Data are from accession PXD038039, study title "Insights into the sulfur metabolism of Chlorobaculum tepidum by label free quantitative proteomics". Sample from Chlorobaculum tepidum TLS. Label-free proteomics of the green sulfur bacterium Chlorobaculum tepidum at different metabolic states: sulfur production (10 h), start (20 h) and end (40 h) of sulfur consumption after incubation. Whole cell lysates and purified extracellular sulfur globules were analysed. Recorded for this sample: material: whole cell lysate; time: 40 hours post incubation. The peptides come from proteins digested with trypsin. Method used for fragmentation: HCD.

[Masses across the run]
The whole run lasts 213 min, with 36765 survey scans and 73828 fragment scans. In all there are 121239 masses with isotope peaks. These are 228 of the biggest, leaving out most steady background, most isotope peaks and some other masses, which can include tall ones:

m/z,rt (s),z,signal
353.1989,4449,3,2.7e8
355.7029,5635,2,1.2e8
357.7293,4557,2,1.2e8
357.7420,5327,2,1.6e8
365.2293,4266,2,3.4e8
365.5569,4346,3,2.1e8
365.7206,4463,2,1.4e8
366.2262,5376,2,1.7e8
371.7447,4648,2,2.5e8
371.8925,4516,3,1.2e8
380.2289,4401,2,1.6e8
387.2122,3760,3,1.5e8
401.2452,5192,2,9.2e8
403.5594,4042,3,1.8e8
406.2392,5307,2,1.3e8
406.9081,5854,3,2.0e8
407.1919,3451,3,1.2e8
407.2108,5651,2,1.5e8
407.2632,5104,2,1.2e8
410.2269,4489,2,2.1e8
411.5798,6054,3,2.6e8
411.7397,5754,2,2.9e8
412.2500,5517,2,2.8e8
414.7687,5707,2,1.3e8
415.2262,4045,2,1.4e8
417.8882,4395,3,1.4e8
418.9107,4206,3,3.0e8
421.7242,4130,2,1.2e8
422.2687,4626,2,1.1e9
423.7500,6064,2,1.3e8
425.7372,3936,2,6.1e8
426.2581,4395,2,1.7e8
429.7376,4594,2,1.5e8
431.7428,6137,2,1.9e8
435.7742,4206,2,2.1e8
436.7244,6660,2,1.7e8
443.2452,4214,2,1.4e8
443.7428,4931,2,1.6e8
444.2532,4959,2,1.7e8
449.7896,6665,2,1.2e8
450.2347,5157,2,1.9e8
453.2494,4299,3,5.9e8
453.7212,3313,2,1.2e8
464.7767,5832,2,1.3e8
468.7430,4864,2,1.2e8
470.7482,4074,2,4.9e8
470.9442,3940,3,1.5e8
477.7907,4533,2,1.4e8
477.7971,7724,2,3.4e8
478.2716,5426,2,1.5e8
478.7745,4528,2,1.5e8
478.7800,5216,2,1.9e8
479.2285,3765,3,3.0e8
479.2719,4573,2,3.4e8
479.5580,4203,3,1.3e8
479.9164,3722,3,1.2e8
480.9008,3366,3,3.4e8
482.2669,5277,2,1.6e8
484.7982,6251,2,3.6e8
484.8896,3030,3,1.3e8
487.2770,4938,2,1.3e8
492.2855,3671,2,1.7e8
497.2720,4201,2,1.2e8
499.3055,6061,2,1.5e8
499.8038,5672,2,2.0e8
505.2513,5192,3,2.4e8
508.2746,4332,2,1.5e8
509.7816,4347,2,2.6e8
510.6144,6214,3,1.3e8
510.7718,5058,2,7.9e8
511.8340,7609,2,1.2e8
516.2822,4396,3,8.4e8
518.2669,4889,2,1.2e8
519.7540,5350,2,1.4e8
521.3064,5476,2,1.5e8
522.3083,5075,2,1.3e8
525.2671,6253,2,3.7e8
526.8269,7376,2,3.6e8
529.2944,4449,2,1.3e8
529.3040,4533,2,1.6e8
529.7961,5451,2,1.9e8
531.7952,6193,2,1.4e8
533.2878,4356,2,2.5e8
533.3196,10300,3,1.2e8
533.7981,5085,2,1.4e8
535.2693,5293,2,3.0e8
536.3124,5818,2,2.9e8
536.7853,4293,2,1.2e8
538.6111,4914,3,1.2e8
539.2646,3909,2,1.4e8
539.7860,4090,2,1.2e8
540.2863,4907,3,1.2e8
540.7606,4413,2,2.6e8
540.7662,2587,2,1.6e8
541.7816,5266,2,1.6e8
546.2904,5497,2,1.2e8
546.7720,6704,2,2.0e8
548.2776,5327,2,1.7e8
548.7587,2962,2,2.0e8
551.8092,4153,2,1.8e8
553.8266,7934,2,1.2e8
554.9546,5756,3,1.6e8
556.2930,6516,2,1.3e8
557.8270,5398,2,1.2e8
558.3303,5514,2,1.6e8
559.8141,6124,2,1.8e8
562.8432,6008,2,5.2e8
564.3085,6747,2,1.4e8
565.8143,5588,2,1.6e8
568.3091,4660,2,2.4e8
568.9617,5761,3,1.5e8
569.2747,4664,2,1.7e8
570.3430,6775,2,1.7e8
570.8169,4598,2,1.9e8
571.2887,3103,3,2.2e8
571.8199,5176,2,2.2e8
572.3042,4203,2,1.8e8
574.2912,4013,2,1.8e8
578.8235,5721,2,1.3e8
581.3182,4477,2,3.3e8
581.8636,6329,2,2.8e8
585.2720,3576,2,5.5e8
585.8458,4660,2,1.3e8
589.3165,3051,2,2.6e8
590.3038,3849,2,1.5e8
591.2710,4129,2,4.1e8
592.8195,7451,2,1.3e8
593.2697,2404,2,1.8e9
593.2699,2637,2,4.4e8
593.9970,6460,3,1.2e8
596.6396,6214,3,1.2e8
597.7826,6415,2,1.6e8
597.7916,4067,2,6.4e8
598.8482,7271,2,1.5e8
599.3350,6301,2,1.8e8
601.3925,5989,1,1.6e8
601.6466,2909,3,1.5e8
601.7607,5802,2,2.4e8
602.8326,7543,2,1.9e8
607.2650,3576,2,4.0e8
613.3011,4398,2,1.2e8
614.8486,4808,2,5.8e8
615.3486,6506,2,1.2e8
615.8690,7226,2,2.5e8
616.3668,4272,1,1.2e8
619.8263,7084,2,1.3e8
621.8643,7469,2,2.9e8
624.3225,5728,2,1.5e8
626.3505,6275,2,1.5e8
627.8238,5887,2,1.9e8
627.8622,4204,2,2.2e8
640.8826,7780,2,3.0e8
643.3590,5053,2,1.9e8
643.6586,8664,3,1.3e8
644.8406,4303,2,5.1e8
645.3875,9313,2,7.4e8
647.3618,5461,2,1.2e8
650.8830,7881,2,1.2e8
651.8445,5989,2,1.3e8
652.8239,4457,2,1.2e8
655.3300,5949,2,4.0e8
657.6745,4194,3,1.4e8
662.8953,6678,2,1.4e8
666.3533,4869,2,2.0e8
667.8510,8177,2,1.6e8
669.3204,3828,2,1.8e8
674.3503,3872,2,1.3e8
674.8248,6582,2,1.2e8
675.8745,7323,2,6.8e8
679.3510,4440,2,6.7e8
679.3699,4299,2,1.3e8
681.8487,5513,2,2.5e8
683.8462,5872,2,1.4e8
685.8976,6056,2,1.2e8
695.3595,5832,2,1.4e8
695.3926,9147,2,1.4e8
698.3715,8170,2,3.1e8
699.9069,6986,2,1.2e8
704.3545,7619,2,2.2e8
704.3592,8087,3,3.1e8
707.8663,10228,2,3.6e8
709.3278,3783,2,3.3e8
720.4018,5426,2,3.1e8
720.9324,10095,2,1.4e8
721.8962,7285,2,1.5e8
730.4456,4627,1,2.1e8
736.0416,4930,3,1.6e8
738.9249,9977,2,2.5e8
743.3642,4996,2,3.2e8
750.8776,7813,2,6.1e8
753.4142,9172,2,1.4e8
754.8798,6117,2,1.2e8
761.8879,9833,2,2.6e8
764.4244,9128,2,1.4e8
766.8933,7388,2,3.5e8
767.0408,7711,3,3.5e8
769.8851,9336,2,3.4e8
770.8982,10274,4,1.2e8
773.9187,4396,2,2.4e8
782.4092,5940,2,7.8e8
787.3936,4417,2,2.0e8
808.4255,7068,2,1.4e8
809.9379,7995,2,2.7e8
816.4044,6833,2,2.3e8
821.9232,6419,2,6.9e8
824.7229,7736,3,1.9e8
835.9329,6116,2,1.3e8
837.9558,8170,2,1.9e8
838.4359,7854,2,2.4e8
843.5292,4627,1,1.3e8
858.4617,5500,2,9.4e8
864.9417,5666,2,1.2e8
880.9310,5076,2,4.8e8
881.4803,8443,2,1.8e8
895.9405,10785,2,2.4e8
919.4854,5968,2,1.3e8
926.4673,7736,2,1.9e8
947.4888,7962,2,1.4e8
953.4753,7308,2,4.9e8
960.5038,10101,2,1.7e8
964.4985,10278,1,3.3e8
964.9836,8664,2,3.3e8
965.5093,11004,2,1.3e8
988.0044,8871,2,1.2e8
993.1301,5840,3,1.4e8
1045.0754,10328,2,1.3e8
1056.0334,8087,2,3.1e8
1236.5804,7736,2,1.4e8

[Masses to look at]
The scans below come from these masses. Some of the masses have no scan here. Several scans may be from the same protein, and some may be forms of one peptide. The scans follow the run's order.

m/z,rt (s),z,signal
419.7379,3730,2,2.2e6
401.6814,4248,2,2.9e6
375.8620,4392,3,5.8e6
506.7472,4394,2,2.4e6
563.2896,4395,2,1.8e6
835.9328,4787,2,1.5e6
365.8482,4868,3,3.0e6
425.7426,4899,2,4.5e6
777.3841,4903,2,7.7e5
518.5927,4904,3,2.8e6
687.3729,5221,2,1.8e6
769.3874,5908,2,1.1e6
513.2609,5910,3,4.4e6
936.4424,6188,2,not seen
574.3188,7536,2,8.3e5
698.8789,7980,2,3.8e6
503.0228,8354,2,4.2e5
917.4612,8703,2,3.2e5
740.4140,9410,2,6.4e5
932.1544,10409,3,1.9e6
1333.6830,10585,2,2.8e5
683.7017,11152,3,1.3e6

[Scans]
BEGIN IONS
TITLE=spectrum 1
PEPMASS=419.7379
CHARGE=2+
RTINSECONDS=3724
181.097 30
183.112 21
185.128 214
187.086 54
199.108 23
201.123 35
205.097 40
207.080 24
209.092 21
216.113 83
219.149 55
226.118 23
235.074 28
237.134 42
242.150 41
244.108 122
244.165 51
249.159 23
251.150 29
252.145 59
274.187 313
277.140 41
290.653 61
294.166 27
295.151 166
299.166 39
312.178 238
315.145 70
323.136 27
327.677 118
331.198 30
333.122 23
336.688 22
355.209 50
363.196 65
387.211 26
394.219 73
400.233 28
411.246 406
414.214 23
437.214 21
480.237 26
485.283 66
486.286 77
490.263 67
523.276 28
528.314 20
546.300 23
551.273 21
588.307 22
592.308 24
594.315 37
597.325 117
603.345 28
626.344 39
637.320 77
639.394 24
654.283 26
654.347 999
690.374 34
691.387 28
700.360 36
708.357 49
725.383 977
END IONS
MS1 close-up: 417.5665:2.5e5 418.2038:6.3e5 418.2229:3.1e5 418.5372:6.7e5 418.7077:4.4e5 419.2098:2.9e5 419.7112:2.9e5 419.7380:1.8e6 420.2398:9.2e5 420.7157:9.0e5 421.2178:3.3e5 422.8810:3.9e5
Matches:
1) IAGWVHR (prob. 99%)
Source protein: Aspartate--tRNA(Asp/Asn) ligase (aspS, Q8KCT7)
Interpreted peaks: {"185.128": "b2", "216.113": "GW-CO internal", "237.134": "VH internal", "242.150": "b3", "244.108": "GW internal", "290.653": "y4-NH3^2", "294.166": "y2-H2O", "295.151": "y2-NH3", "299.166": "y4^2", "312.178": "y2", "315.145": "AGW internal", "327.677": "y5^2", "363.196": "y6^2", "394.219": "y3-NH3", "411.246": "y3", "414.214": "AGWV internal", "480.237": "GWVH internal", "597.325": "y4", "637.320": "y5-NH3", "654.347": "y5", "708.357": "y6-NH3", "725.383": "y6"}

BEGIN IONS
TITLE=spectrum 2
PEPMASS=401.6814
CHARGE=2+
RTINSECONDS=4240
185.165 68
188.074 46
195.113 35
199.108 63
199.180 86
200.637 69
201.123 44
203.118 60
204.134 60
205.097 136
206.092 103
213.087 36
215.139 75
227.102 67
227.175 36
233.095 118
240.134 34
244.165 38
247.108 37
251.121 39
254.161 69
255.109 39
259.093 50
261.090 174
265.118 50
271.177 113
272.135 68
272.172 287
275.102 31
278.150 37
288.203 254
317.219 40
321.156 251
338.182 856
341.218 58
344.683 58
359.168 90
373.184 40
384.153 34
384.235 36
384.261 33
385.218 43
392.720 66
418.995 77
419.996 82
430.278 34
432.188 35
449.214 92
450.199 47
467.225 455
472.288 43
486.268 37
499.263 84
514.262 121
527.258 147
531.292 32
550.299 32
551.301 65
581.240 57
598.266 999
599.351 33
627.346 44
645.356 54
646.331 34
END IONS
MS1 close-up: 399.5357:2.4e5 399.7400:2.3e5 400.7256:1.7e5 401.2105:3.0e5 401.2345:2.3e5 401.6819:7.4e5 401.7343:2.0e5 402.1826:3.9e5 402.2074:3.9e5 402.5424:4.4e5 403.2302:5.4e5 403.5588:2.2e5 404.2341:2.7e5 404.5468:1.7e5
Matches: not identified

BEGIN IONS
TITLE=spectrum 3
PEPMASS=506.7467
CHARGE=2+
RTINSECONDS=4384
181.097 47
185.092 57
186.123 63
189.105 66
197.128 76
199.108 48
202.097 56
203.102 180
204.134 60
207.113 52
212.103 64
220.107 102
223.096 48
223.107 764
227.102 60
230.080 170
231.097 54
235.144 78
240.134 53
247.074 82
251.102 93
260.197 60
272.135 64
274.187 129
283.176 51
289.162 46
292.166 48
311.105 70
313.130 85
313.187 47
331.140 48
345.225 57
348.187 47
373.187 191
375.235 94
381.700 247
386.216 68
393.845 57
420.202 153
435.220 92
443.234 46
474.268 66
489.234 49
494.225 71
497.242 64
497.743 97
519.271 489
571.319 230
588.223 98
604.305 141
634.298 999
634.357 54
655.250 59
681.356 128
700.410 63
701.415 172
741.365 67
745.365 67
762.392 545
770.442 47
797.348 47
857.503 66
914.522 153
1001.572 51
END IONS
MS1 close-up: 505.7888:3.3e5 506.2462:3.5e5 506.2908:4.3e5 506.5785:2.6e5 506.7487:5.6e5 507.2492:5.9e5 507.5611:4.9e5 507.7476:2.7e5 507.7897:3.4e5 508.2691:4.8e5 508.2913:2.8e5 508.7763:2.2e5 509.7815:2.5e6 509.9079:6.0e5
Matches:
1) SYKDVMNR (prob. 99%)
Source protein: Aspartate--tRNA(Asp/Asn) ligase (aspS, Q8KCT7)
Interpreted peaks: {"223.107": "a2", "251.102": "b2", "272.135": "y2-NH3", "289.162": "y2", "292.166": "YK internal", "373.187": "y6-NH3^2", "381.700": "y6^2", "420.202": "y3", "494.225": "b4", "497.743": "prec-H2O^2", "519.271": "y4", "634.298": "y5", "745.365": "y6-NH3", "762.392": "y6"}

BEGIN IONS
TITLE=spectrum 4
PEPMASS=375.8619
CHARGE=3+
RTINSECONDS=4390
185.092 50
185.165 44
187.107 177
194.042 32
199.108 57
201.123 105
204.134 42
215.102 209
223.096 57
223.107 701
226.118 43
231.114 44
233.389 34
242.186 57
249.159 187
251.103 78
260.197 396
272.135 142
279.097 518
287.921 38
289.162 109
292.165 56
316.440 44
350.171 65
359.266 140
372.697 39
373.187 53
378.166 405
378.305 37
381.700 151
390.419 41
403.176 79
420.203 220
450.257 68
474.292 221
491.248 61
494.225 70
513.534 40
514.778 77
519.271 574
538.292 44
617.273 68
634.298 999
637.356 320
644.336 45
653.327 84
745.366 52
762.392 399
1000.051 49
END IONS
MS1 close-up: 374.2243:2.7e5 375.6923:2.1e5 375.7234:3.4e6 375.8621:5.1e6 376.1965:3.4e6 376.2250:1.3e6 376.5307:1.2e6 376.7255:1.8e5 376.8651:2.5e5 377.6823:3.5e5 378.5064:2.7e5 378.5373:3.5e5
Compared with scan 3, the neutral mass is about 113.09 Da heavier. The peaks in common include scan 3's y2, y3, y4, y5, y6 and y6^2.
Matches:
1) ISYKDVMNR (prob. 99%)
Source protein: Aspartate--tRNA(Asp/Asn) ligase (aspS, Q8KCT7)
Interpreted peaks: {"201.123": "b2", "272.135": "y2-NH3", "289.162": "y2", "372.697": "y6-H2O^2", "373.187": "y6-NH3^2", "381.700": "y6^2", "403.176": "y3-NH3", "420.203": "y3", "494.225": "SYKD internal", "519.271": "y4", "617.273": "y5-NH3", "634.298": "y5", "745.366": "y6-NH3", "762.392": "y6"}

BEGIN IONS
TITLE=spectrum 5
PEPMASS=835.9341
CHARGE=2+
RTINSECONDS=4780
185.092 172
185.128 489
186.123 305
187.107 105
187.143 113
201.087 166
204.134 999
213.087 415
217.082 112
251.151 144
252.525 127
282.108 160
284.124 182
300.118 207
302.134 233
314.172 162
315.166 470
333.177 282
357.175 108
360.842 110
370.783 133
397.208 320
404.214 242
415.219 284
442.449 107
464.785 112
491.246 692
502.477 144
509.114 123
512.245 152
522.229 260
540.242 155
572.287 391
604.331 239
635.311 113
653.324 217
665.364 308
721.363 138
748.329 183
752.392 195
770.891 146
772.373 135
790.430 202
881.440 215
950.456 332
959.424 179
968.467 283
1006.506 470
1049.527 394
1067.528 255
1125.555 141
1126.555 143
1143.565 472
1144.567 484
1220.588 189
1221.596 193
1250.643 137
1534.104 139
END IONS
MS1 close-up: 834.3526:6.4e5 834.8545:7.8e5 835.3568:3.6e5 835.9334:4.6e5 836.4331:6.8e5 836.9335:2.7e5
Matches:
1) LAETLHSESVISAEGK (prob. 99%)
Source protein: Aspartate--tRNA(Asp/Asn) ligase (aspS, Q8KCT7)
Interpreted peaks: {"185.128": "b2", "186.123": "y2-H2O", "187.107": "y2-NH3", "201.087": "AE internal", "204.134": "y2", "217.082": "SE internal", "251.151": "LH internal", "284.124": "AET-H2O internal", "302.134": "AET internal", "314.172": "b3", "315.166": "y3-H2O", "333.177": "y3", "397.208": "b4-H2O", "404.214": "y4", "415.219": "b4", "491.246": "y5", "572.287": "y11^2", "604.331": "y6", "665.364": "b6", "752.392": "b7", "790.430": "y8", "881.440": "b8", "950.456": "b9-H2O", "968.467": "b9", "1006.506": "y10", "1049.527": "b10-H2O", "1067.528": "b10", "1125.555": "y11-H2O", "1126.555": "y11-H2O 13C", "1143.565": "y11", "1144.567": "y11 13C"}

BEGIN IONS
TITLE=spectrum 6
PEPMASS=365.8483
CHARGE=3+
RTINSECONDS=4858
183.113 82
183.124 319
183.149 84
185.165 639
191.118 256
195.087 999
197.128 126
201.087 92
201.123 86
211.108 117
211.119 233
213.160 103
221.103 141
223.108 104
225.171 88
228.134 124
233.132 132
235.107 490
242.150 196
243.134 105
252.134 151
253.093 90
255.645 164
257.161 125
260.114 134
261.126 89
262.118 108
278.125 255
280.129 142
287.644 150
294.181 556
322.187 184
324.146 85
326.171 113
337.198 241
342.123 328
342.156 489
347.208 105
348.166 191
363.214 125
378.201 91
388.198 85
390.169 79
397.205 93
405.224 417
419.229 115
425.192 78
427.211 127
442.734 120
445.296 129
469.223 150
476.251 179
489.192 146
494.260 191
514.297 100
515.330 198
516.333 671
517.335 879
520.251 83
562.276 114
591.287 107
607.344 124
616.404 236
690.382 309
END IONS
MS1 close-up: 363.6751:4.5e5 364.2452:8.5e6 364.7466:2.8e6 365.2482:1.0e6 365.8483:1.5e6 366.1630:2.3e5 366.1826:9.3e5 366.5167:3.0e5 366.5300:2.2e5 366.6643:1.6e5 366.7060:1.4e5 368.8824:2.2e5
Matches:
1) FGHM[+15.9949]IEAFK (prob. 90%)
Source protein: Aspartate--tRNA(Asp/Asn) ligase (aspS, Q8KCT7)
Interpreted peaks: {"183.113": "y3^2", "294.181": "y2", "324.146": "b3-H2O", "342.156": "b3", "347.208": "y3-H2O", "425.192": "b4-CH4SO", "476.251": "y4-H2O", "489.192": "b4", "494.260": "y4", "607.344": "y5", "690.382": "y6-CH4SO"}

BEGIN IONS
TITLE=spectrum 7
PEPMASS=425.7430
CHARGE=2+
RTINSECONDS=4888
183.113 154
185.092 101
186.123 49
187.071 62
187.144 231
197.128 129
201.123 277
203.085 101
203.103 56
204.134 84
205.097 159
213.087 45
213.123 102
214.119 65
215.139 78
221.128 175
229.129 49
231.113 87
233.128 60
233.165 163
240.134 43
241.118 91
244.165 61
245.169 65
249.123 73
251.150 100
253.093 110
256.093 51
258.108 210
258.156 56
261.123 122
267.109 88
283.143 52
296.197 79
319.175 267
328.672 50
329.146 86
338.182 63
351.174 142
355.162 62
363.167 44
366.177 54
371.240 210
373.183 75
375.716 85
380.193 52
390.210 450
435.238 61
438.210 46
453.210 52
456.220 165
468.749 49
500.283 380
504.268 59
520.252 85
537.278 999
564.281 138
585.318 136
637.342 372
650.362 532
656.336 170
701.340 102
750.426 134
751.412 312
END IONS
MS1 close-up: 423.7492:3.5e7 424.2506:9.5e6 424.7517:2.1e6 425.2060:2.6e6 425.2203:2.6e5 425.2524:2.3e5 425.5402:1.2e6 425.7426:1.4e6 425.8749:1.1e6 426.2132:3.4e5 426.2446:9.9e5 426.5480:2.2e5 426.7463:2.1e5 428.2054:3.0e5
Matches:
1) VTIFGSAR (prob. 99%)
Source protein: AMP nucleosidase (CT0458, Q8KF73)
Interpreted peaks: {"183.113": "b2-H2O", "201.123": "b2", "229.129": "y2-NH3", "296.197": "b3-H2O", "363.167": "FGSA internal", "373.183": "y4-NH3", "390.210": "y4", "500.283": "b5-H2O", "520.252": "y5-NH3", "537.278": "y5", "650.362": "y6", "751.412": "y7"}

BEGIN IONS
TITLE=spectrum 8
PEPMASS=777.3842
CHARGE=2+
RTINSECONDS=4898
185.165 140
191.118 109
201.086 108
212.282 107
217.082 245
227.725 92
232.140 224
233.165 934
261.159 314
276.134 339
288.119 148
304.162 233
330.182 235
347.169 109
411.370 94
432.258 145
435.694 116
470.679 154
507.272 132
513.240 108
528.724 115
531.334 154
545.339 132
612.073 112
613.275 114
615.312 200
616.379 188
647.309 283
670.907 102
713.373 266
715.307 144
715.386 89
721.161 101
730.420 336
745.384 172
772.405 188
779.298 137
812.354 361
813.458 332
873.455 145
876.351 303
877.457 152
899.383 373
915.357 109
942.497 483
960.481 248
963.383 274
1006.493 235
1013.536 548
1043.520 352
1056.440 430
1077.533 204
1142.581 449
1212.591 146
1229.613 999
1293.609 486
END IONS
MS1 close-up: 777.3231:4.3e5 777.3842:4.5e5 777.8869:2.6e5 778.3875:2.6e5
Matches:
1) FLSEAEM[+15.9949]NALKER (prob. 99%)
Source protein: Aspartate--tRNA(Asp/Asn) ligase (aspS, Q8KCT7)
Interpreted peaks: {"233.165": "a2", "261.159": "b2", "288.119": "SEA internal", "304.162": "y2", "330.182": "b3-H2O", "432.258": "y3", "545.339": "y4", "615.312": "y11-CH4SO^2", "616.379": "y5", "647.309": "y11^2", "730.420": "y6", "745.384": "prec-CH4SO^2", "813.458": "y7-CH4SO", "877.457": "y7", "942.497": "y8-CH4SO", "1006.493": "y8", "1013.536": "y9-CH4SO", "1077.533": "y9", "1142.581": "y10-CH4SO", "1229.613": "y11-CH4SO", "1293.609": "y11"}

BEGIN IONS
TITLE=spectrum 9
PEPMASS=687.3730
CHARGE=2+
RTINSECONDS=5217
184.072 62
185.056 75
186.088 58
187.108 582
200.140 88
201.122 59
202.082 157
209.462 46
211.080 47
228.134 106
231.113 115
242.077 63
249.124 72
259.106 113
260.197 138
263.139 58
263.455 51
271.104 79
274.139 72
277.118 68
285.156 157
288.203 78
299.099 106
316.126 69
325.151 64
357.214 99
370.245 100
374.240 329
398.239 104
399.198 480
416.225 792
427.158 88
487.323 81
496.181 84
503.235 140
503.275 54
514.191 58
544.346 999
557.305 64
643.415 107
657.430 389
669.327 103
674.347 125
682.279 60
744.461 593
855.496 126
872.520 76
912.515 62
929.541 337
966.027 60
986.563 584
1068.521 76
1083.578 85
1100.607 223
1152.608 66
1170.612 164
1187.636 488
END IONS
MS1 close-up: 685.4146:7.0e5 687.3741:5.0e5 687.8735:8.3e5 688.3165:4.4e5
Matches:
1) SVSNGGQSIGLNIK (prob. 99%)
Source protein: AMP nucleosidase (CT0458, Q8KF73)
Interpreted peaks: {"184.072": "SN-H2O internal", "186.088": "GQ internal", "187.108": "b2", "200.140": "LN-CO internal", "201.122": "SI internal", "202.082": "SN internal", "228.134": "LN internal", "259.106": "SNG internal", "260.197": "y2", "274.139": "b3", "285.156": "GLN internal", "316.126": "SNGG internal", "357.214": "y3-NH3", "374.240": "y3", "398.239": "IGLN internal", "487.323": "y4", "544.346": "y5", "657.430": "y6", "744.461": "y7", "855.496": "y8-NH3", "872.520": "y8", "912.515": "y9-NH3", "929.541": "y9", "986.563": "y10", "1083.578": "y11-NH3", "1100.607": "y11", "1170.612": "y12-NH3", "1187.636": "y12"}

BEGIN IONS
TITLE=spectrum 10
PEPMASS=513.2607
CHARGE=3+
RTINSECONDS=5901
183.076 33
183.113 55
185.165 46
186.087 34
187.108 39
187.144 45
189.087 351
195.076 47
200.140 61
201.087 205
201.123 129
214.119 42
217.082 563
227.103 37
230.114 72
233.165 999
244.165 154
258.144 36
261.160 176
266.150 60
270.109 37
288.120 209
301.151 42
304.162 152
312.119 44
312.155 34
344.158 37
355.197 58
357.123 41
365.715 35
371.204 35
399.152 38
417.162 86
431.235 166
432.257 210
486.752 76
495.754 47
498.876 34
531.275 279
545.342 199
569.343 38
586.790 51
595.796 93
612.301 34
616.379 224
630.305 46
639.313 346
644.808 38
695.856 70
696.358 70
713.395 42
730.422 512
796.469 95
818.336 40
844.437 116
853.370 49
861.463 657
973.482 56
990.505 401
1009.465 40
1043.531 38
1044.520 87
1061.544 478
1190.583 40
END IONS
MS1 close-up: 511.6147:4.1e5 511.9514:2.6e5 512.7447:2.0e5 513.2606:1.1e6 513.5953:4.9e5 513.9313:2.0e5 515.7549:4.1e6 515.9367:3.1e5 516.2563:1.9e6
Relative to scan 8, the neutral mass is about 15.99 Da lighter. Shared peaks include that scan's b2, y2, y3, y4, y5 and y6. Shifted by that mass, divided by the ion's charge: scan 8's y7 to 861.463, y8 to 990.505, y9 to 1061.544, y11^2 to 639.313.
Matches:
1) FLSEAEMNALKER (prob. 99%)
Source protein: Aspartate--tRNA(Asp/Asn) ligase (aspS, Q8KCT7)
Interpreted peaks: {"183.076": "EA-H2O internal", "183.113": "LS-H2O internal", "186.087": "NA internal", "189.087": "SE-CO internal", "201.087": "EA internal", "201.123": "LS internal", "217.082": "SE internal", "233.165": "a2", "258.144": "KE internal", "261.160": "b2", "270.109": "SEA-H2O internal", "288.120": "SEA internal", "304.162": "y2", "365.715": "y6^2", "417.162": "SEAE internal", "431.235": "y7^2", "432.257": "y3", "486.752": "y8-H2O^2", "495.754": "y8^2", "531.275": "y9^2", "545.342": "y4", "586.790": "y10-H2O^2", "595.796": "y10^2", "616.379": "y5", "630.305": "y11-H2O^2", "639.313": "y11^2", "695.856": "y12^2", "696.358": "y12^2 13C", "713.395": "y6-NH3", "730.422": "y6", "844.437": "y7-NH3", "861.463": "y7", "973.482": "y8-NH3", "990.505": "y8", "1043.531": "y9-H2O", "1044.520": "y9-NH3", "1061.544": "y9", "1190.583": "y10"}

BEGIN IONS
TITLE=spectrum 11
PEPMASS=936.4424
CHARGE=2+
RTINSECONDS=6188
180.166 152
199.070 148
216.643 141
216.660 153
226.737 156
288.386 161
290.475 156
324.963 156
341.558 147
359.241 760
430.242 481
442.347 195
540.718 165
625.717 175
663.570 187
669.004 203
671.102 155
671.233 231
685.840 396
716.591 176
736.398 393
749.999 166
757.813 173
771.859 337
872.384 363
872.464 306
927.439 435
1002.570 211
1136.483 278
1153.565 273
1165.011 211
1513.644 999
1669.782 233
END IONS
Matches:
1) ISEGDEAYRDVYDIAR (prob. 90%)
Source protein: AMP nucleosidase (CT0458, Q8KF73)
Interpreted peaks: {"359.241": "y3", "685.840": "y11^2", "736.398": "y6", "771.859": "y13^2", "927.439": "prec-H2O^2", "1136.483": "b10", "1153.565": "y9-NH3", "1513.644": "b13"}

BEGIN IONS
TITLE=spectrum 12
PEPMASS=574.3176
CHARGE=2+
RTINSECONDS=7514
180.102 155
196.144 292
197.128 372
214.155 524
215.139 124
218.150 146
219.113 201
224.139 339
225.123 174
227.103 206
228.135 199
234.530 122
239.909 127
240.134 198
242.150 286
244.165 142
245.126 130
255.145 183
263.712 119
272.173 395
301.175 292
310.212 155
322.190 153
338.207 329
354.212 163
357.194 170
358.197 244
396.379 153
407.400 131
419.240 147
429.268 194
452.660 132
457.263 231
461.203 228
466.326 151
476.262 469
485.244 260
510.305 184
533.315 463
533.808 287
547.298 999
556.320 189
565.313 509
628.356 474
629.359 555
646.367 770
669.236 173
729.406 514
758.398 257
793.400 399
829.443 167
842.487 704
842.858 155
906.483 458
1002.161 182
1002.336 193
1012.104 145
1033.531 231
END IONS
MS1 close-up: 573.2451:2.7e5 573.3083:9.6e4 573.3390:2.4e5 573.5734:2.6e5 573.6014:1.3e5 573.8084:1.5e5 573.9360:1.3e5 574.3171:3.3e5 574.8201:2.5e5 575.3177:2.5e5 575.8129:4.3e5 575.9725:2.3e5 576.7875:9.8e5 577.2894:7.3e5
Matches:
1) QLLM[+15.9949]VAGFPR (prob. 99%)
Source protein: Aspartate--tRNA(Asp/Asn) ligase (aspS, Q8KCT7)
Interpreted peaks: {"214.155": "a2", "224.139": "b2-H2O", "225.123": "b2-NH3", "228.135": "VAG internal", "242.150": "b2", "255.145": "y2-NH3", "272.173": "y2", "338.207": "b3-NH3", "419.240": "y3", "476.262": "y4", "485.244": "b4-NH3", "547.298": "y5", "565.313": "prec-H2O^2", "646.367": "y6", "729.406": "y7-CH4SO", "793.400": "y7", "842.487": "y8-CH4SO", "906.483": "y8"}

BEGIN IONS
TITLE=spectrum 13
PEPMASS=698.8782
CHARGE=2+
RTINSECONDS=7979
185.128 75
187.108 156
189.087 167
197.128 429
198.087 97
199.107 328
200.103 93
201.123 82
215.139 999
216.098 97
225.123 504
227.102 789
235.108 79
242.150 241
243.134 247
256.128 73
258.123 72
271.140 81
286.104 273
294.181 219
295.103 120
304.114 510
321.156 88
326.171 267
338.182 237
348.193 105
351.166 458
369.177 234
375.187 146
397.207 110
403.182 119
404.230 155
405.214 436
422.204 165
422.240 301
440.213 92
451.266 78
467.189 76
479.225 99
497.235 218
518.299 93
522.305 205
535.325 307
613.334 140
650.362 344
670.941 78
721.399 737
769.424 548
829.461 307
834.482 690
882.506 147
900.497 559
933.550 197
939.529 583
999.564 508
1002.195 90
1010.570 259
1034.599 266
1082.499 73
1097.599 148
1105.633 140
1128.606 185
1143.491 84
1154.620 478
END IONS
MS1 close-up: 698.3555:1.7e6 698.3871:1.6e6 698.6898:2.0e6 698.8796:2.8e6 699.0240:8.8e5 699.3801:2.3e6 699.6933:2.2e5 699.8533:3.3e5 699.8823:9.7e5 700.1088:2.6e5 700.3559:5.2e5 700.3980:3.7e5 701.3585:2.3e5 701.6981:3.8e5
Matches:
1) ELGSAGLAYIQFK (prob. 99%)
Source protein: Aspartate--tRNA(Asp/Asn) ligase (aspS, Q8KCT7)
Interpreted peaks: {"198.087": "GSA-H2O internal", "215.139": "a2", "216.098": "GSA internal", "225.123": "b2-H2O", "242.150": "AGL internal", "243.134": "b2", "294.181": "y2", "348.193": "LAY internal", "369.177": "b4-H2O", "404.230": "y3-H2O", "405.214": "y3-NH3", "422.240": "y3", "440.213": "b5-H2O", "497.235": "b6-H2O", "518.299": "y4-NH3", "535.325": "y4", "769.424": "y6", "882.506": "y7", "939.529": "y8", "1010.570": "y9", "1097.599": "y10", "1154.620": "y11"}

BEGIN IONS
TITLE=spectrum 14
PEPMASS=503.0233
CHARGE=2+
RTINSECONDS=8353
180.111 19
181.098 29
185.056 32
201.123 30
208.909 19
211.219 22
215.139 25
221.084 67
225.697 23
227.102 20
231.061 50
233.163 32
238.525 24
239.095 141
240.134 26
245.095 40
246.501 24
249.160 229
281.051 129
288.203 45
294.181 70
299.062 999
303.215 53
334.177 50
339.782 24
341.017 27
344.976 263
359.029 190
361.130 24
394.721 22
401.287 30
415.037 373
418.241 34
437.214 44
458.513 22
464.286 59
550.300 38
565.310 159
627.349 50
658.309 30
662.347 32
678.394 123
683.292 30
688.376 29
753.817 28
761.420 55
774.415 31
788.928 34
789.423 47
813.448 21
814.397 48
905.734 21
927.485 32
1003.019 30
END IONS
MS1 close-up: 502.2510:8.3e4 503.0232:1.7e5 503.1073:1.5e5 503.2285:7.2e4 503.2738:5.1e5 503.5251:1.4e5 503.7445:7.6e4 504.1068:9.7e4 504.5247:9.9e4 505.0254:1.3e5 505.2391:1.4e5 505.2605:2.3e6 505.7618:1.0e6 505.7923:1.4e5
Matches: unassigned

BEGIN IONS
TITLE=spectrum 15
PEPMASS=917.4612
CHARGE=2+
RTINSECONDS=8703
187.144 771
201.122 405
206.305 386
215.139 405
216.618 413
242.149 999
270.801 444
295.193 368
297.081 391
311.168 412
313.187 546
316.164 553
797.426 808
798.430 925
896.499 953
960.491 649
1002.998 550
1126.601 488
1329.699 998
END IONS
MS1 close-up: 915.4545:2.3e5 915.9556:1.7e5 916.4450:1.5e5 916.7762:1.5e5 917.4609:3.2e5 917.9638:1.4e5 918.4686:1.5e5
Matches:
1) GLAAEGFDIVTGGGPGLM[+15.9949]R (prob. 60%)
Source protein: AMP nucleosidase (CT0458, Q8KF73), if the peptide is right
Interpreted peaks: {"242.149": "b3", "313.187": "b4", "797.426": "y9-CH4SO", "896.499": "y10-CH4SO", "960.491": "y10"}

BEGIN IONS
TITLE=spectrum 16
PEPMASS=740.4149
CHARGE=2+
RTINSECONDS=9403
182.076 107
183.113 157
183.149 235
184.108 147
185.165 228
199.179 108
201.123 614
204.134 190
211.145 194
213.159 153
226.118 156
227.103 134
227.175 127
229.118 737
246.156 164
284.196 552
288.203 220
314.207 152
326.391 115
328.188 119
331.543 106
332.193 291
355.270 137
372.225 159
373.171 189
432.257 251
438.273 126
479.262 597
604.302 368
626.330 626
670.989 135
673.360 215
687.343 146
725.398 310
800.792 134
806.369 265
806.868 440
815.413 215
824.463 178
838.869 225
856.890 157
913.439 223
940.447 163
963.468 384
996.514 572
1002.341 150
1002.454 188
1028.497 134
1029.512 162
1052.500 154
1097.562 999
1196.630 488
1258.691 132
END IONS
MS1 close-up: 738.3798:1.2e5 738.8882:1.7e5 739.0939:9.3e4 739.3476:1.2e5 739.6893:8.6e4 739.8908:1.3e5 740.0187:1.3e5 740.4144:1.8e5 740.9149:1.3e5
Matches:
1) LGIVTGDVVFFGAGK (prob. 99%)
Source protein: Aspartate--tRNA(Asp/Asn) ligase (aspS, Q8KCT7)
Interpreted peaks: {"204.134": "y2", "284.196": "b3", "314.207": "IVT internal", "332.193": "y4", "373.171": "VTGD internal", "479.262": "y5", "626.330": "y6", "725.398": "y7", "824.463": "y8", "996.514": "y10", "1097.562": "y11", "1196.630": "y12", "1258.691": "b13-H2O"}

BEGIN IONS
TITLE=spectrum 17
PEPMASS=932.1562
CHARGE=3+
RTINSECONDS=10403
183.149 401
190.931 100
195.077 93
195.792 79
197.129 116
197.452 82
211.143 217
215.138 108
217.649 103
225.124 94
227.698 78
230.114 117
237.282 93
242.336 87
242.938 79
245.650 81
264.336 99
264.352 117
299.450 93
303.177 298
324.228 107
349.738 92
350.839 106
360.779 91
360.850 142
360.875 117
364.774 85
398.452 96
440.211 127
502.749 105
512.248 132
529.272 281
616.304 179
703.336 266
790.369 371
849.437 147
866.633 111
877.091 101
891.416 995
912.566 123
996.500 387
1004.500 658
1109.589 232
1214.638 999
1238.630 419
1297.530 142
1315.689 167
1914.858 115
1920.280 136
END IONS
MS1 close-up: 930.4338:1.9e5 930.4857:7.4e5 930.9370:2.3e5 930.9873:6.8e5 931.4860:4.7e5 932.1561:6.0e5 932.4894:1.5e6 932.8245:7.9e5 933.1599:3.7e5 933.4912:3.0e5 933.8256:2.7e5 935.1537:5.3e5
Matches:
1) KYLTDLDFIEIQTPILTSSSPEGAR (prob. 99%)
Source protein: Aspartate--tRNA(Asp/Asn) ligase (aspS, Q8KCT7)
Interpreted peaks: {"183.149": "PI-CO internal", "197.129": "LT-H2O internal", "211.143": "PI internal", "215.138": "LT internal", "230.114": "QT internal", "303.177": "y3", "324.228": "PIL internal", "502.749": "y10^2", "512.248": "y5-NH3", "529.272": "y5", "616.304": "y6", "703.336": "y7", "790.369": "y8", "849.437": "b7", "891.416": "y9", "996.500": "b8", "1004.500": "y10", "1109.589": "b9", "1214.638": "y12", "1238.630": "b10", "1315.689": "y13"}

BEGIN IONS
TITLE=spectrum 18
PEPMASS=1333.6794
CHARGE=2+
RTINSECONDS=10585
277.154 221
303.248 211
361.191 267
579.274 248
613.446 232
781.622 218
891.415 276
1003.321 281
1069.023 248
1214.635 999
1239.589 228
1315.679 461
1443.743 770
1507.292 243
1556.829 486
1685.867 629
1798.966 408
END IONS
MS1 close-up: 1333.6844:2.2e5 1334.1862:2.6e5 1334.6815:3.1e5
Relative to scan 17, the neutral mass is about 128.10 Da lighter. Recurring here: scan 17's y9, y12 and y13.
Matches:
1) YLTDLDFIEIQTPILTSSSPEGAR (prob. 90%)
Source protein: Aspartate--tRNA(Asp/Asn) ligase (aspS, Q8KCT7)
Interpreted peaks: {"277.154": "b2", "891.415": "y9", "1214.635": "y12", "1315.679": "y13", "1443.743": "y14", "1556.829": "y15", "1685.867": "y16", "1798.966": "y17"}

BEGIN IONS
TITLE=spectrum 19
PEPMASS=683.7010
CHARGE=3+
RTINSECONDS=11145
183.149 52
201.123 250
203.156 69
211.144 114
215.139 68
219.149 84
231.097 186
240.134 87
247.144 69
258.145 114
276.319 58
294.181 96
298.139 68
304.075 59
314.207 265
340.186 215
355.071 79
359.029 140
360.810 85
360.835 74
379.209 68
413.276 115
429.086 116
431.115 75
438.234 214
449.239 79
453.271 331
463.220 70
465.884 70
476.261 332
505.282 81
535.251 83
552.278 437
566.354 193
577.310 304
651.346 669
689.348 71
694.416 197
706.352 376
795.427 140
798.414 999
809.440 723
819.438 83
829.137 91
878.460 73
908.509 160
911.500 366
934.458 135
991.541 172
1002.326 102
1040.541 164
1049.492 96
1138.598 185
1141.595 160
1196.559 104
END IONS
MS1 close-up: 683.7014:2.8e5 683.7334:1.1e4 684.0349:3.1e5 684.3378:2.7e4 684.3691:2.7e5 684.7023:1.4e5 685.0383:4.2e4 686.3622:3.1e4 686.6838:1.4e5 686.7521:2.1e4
Matches:
1) IPLEIQDVTELFVNSGFK (prob. 98%)
Source protein: Aspartate--tRNA(Asp/Asn) ligase (aspS, Q8KCT7)
Interpreted peaks: {"183.149": "a2", "201.123": "VT internal", "211.144": "b2", "219.149": "FV-CO internal", "231.097": "TE internal", "247.144": "FV internal", "294.181": "y2", "340.186": "PLE internal", "438.234": "y4", "453.271": "b4", "535.251": "y5-NH3", "552.278": "y5", "566.354": "b5", "651.346": "y6", "694.416": "b6", "798.414": "y7", "809.440": "b7", "908.509": "b8", "911.500": "y8", "991.541": "b9-H2O", "1040.541": "y9", "1138.598": "b10", "1141.595": "y10"}

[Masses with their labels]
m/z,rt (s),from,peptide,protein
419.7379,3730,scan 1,IAGWVHR,aspS
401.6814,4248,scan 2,not assigned,-
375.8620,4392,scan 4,ISYKDVMNR,aspS
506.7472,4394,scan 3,SYKDVMNR,aspS
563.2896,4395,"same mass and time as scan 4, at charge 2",ISYKDVMNR,aspS
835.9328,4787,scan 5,LAETLHSESVISAEGK,aspS
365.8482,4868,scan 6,FGHM[+15.9949]IEAFK,aspS
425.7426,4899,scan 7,VTIFGSAR,AMP nucleosidase (Q8KF73)
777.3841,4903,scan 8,FLSEAEM[+15.9949]NALKER,aspS
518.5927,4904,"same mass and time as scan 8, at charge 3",FLSEAEM[+15.9949]NALKER,aspS
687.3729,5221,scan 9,SVSNGGQSIGLNIK,AMP nucleosidase (Q8KF73)
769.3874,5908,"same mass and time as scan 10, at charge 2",FLSEAEMNALKER,aspS
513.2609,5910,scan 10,FLSEAEMNALKER,aspS
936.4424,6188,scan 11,ISEGDEAYRDVYDIAR,AMP nucleosidase (Q8KF73)
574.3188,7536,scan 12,QLLM[+15.9949]VAGFPR,aspS
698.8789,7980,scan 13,ELGSAGLAYIQFK,aspS
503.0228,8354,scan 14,not assigned,-
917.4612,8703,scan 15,GLAAEGFDIVTGGGPGLM[+15.9949]R (uncertain),"AMP nucleosidase (Q8KF73), if the peptide is right"
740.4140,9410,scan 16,LGIVTGDVVFFGAGK,aspS
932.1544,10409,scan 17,KYLTDLDFIEIQTPILTSSSPEGAR,aspS
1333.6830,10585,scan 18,YLTDLDFIEIQTPILTSSSPEGAR,aspS
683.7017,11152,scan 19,IPLEIQDVTELFVNSGFK,aspS

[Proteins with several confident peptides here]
- Scans 1, 3, 4, 5, 6, 8, 10, 12, 13, 16, 17, 18 and 19: 12 peptides of Aspartate--tRNA(Asp/Asn) ligase (aspS, Q8KCT7). These scans cover residues 34-40, 73-88, 166-190, 215-224, 289-297, 307-324, 361-373, 384-411 and 527-535 of its 603 residues.
- Scans 7, 9 and 11: 3 peptides of AMP nucleosidase (CT0458, Q8KF73). These scans cover residues 7-30 and 57-70 of its 209 residues. Scan 15 may belong here too.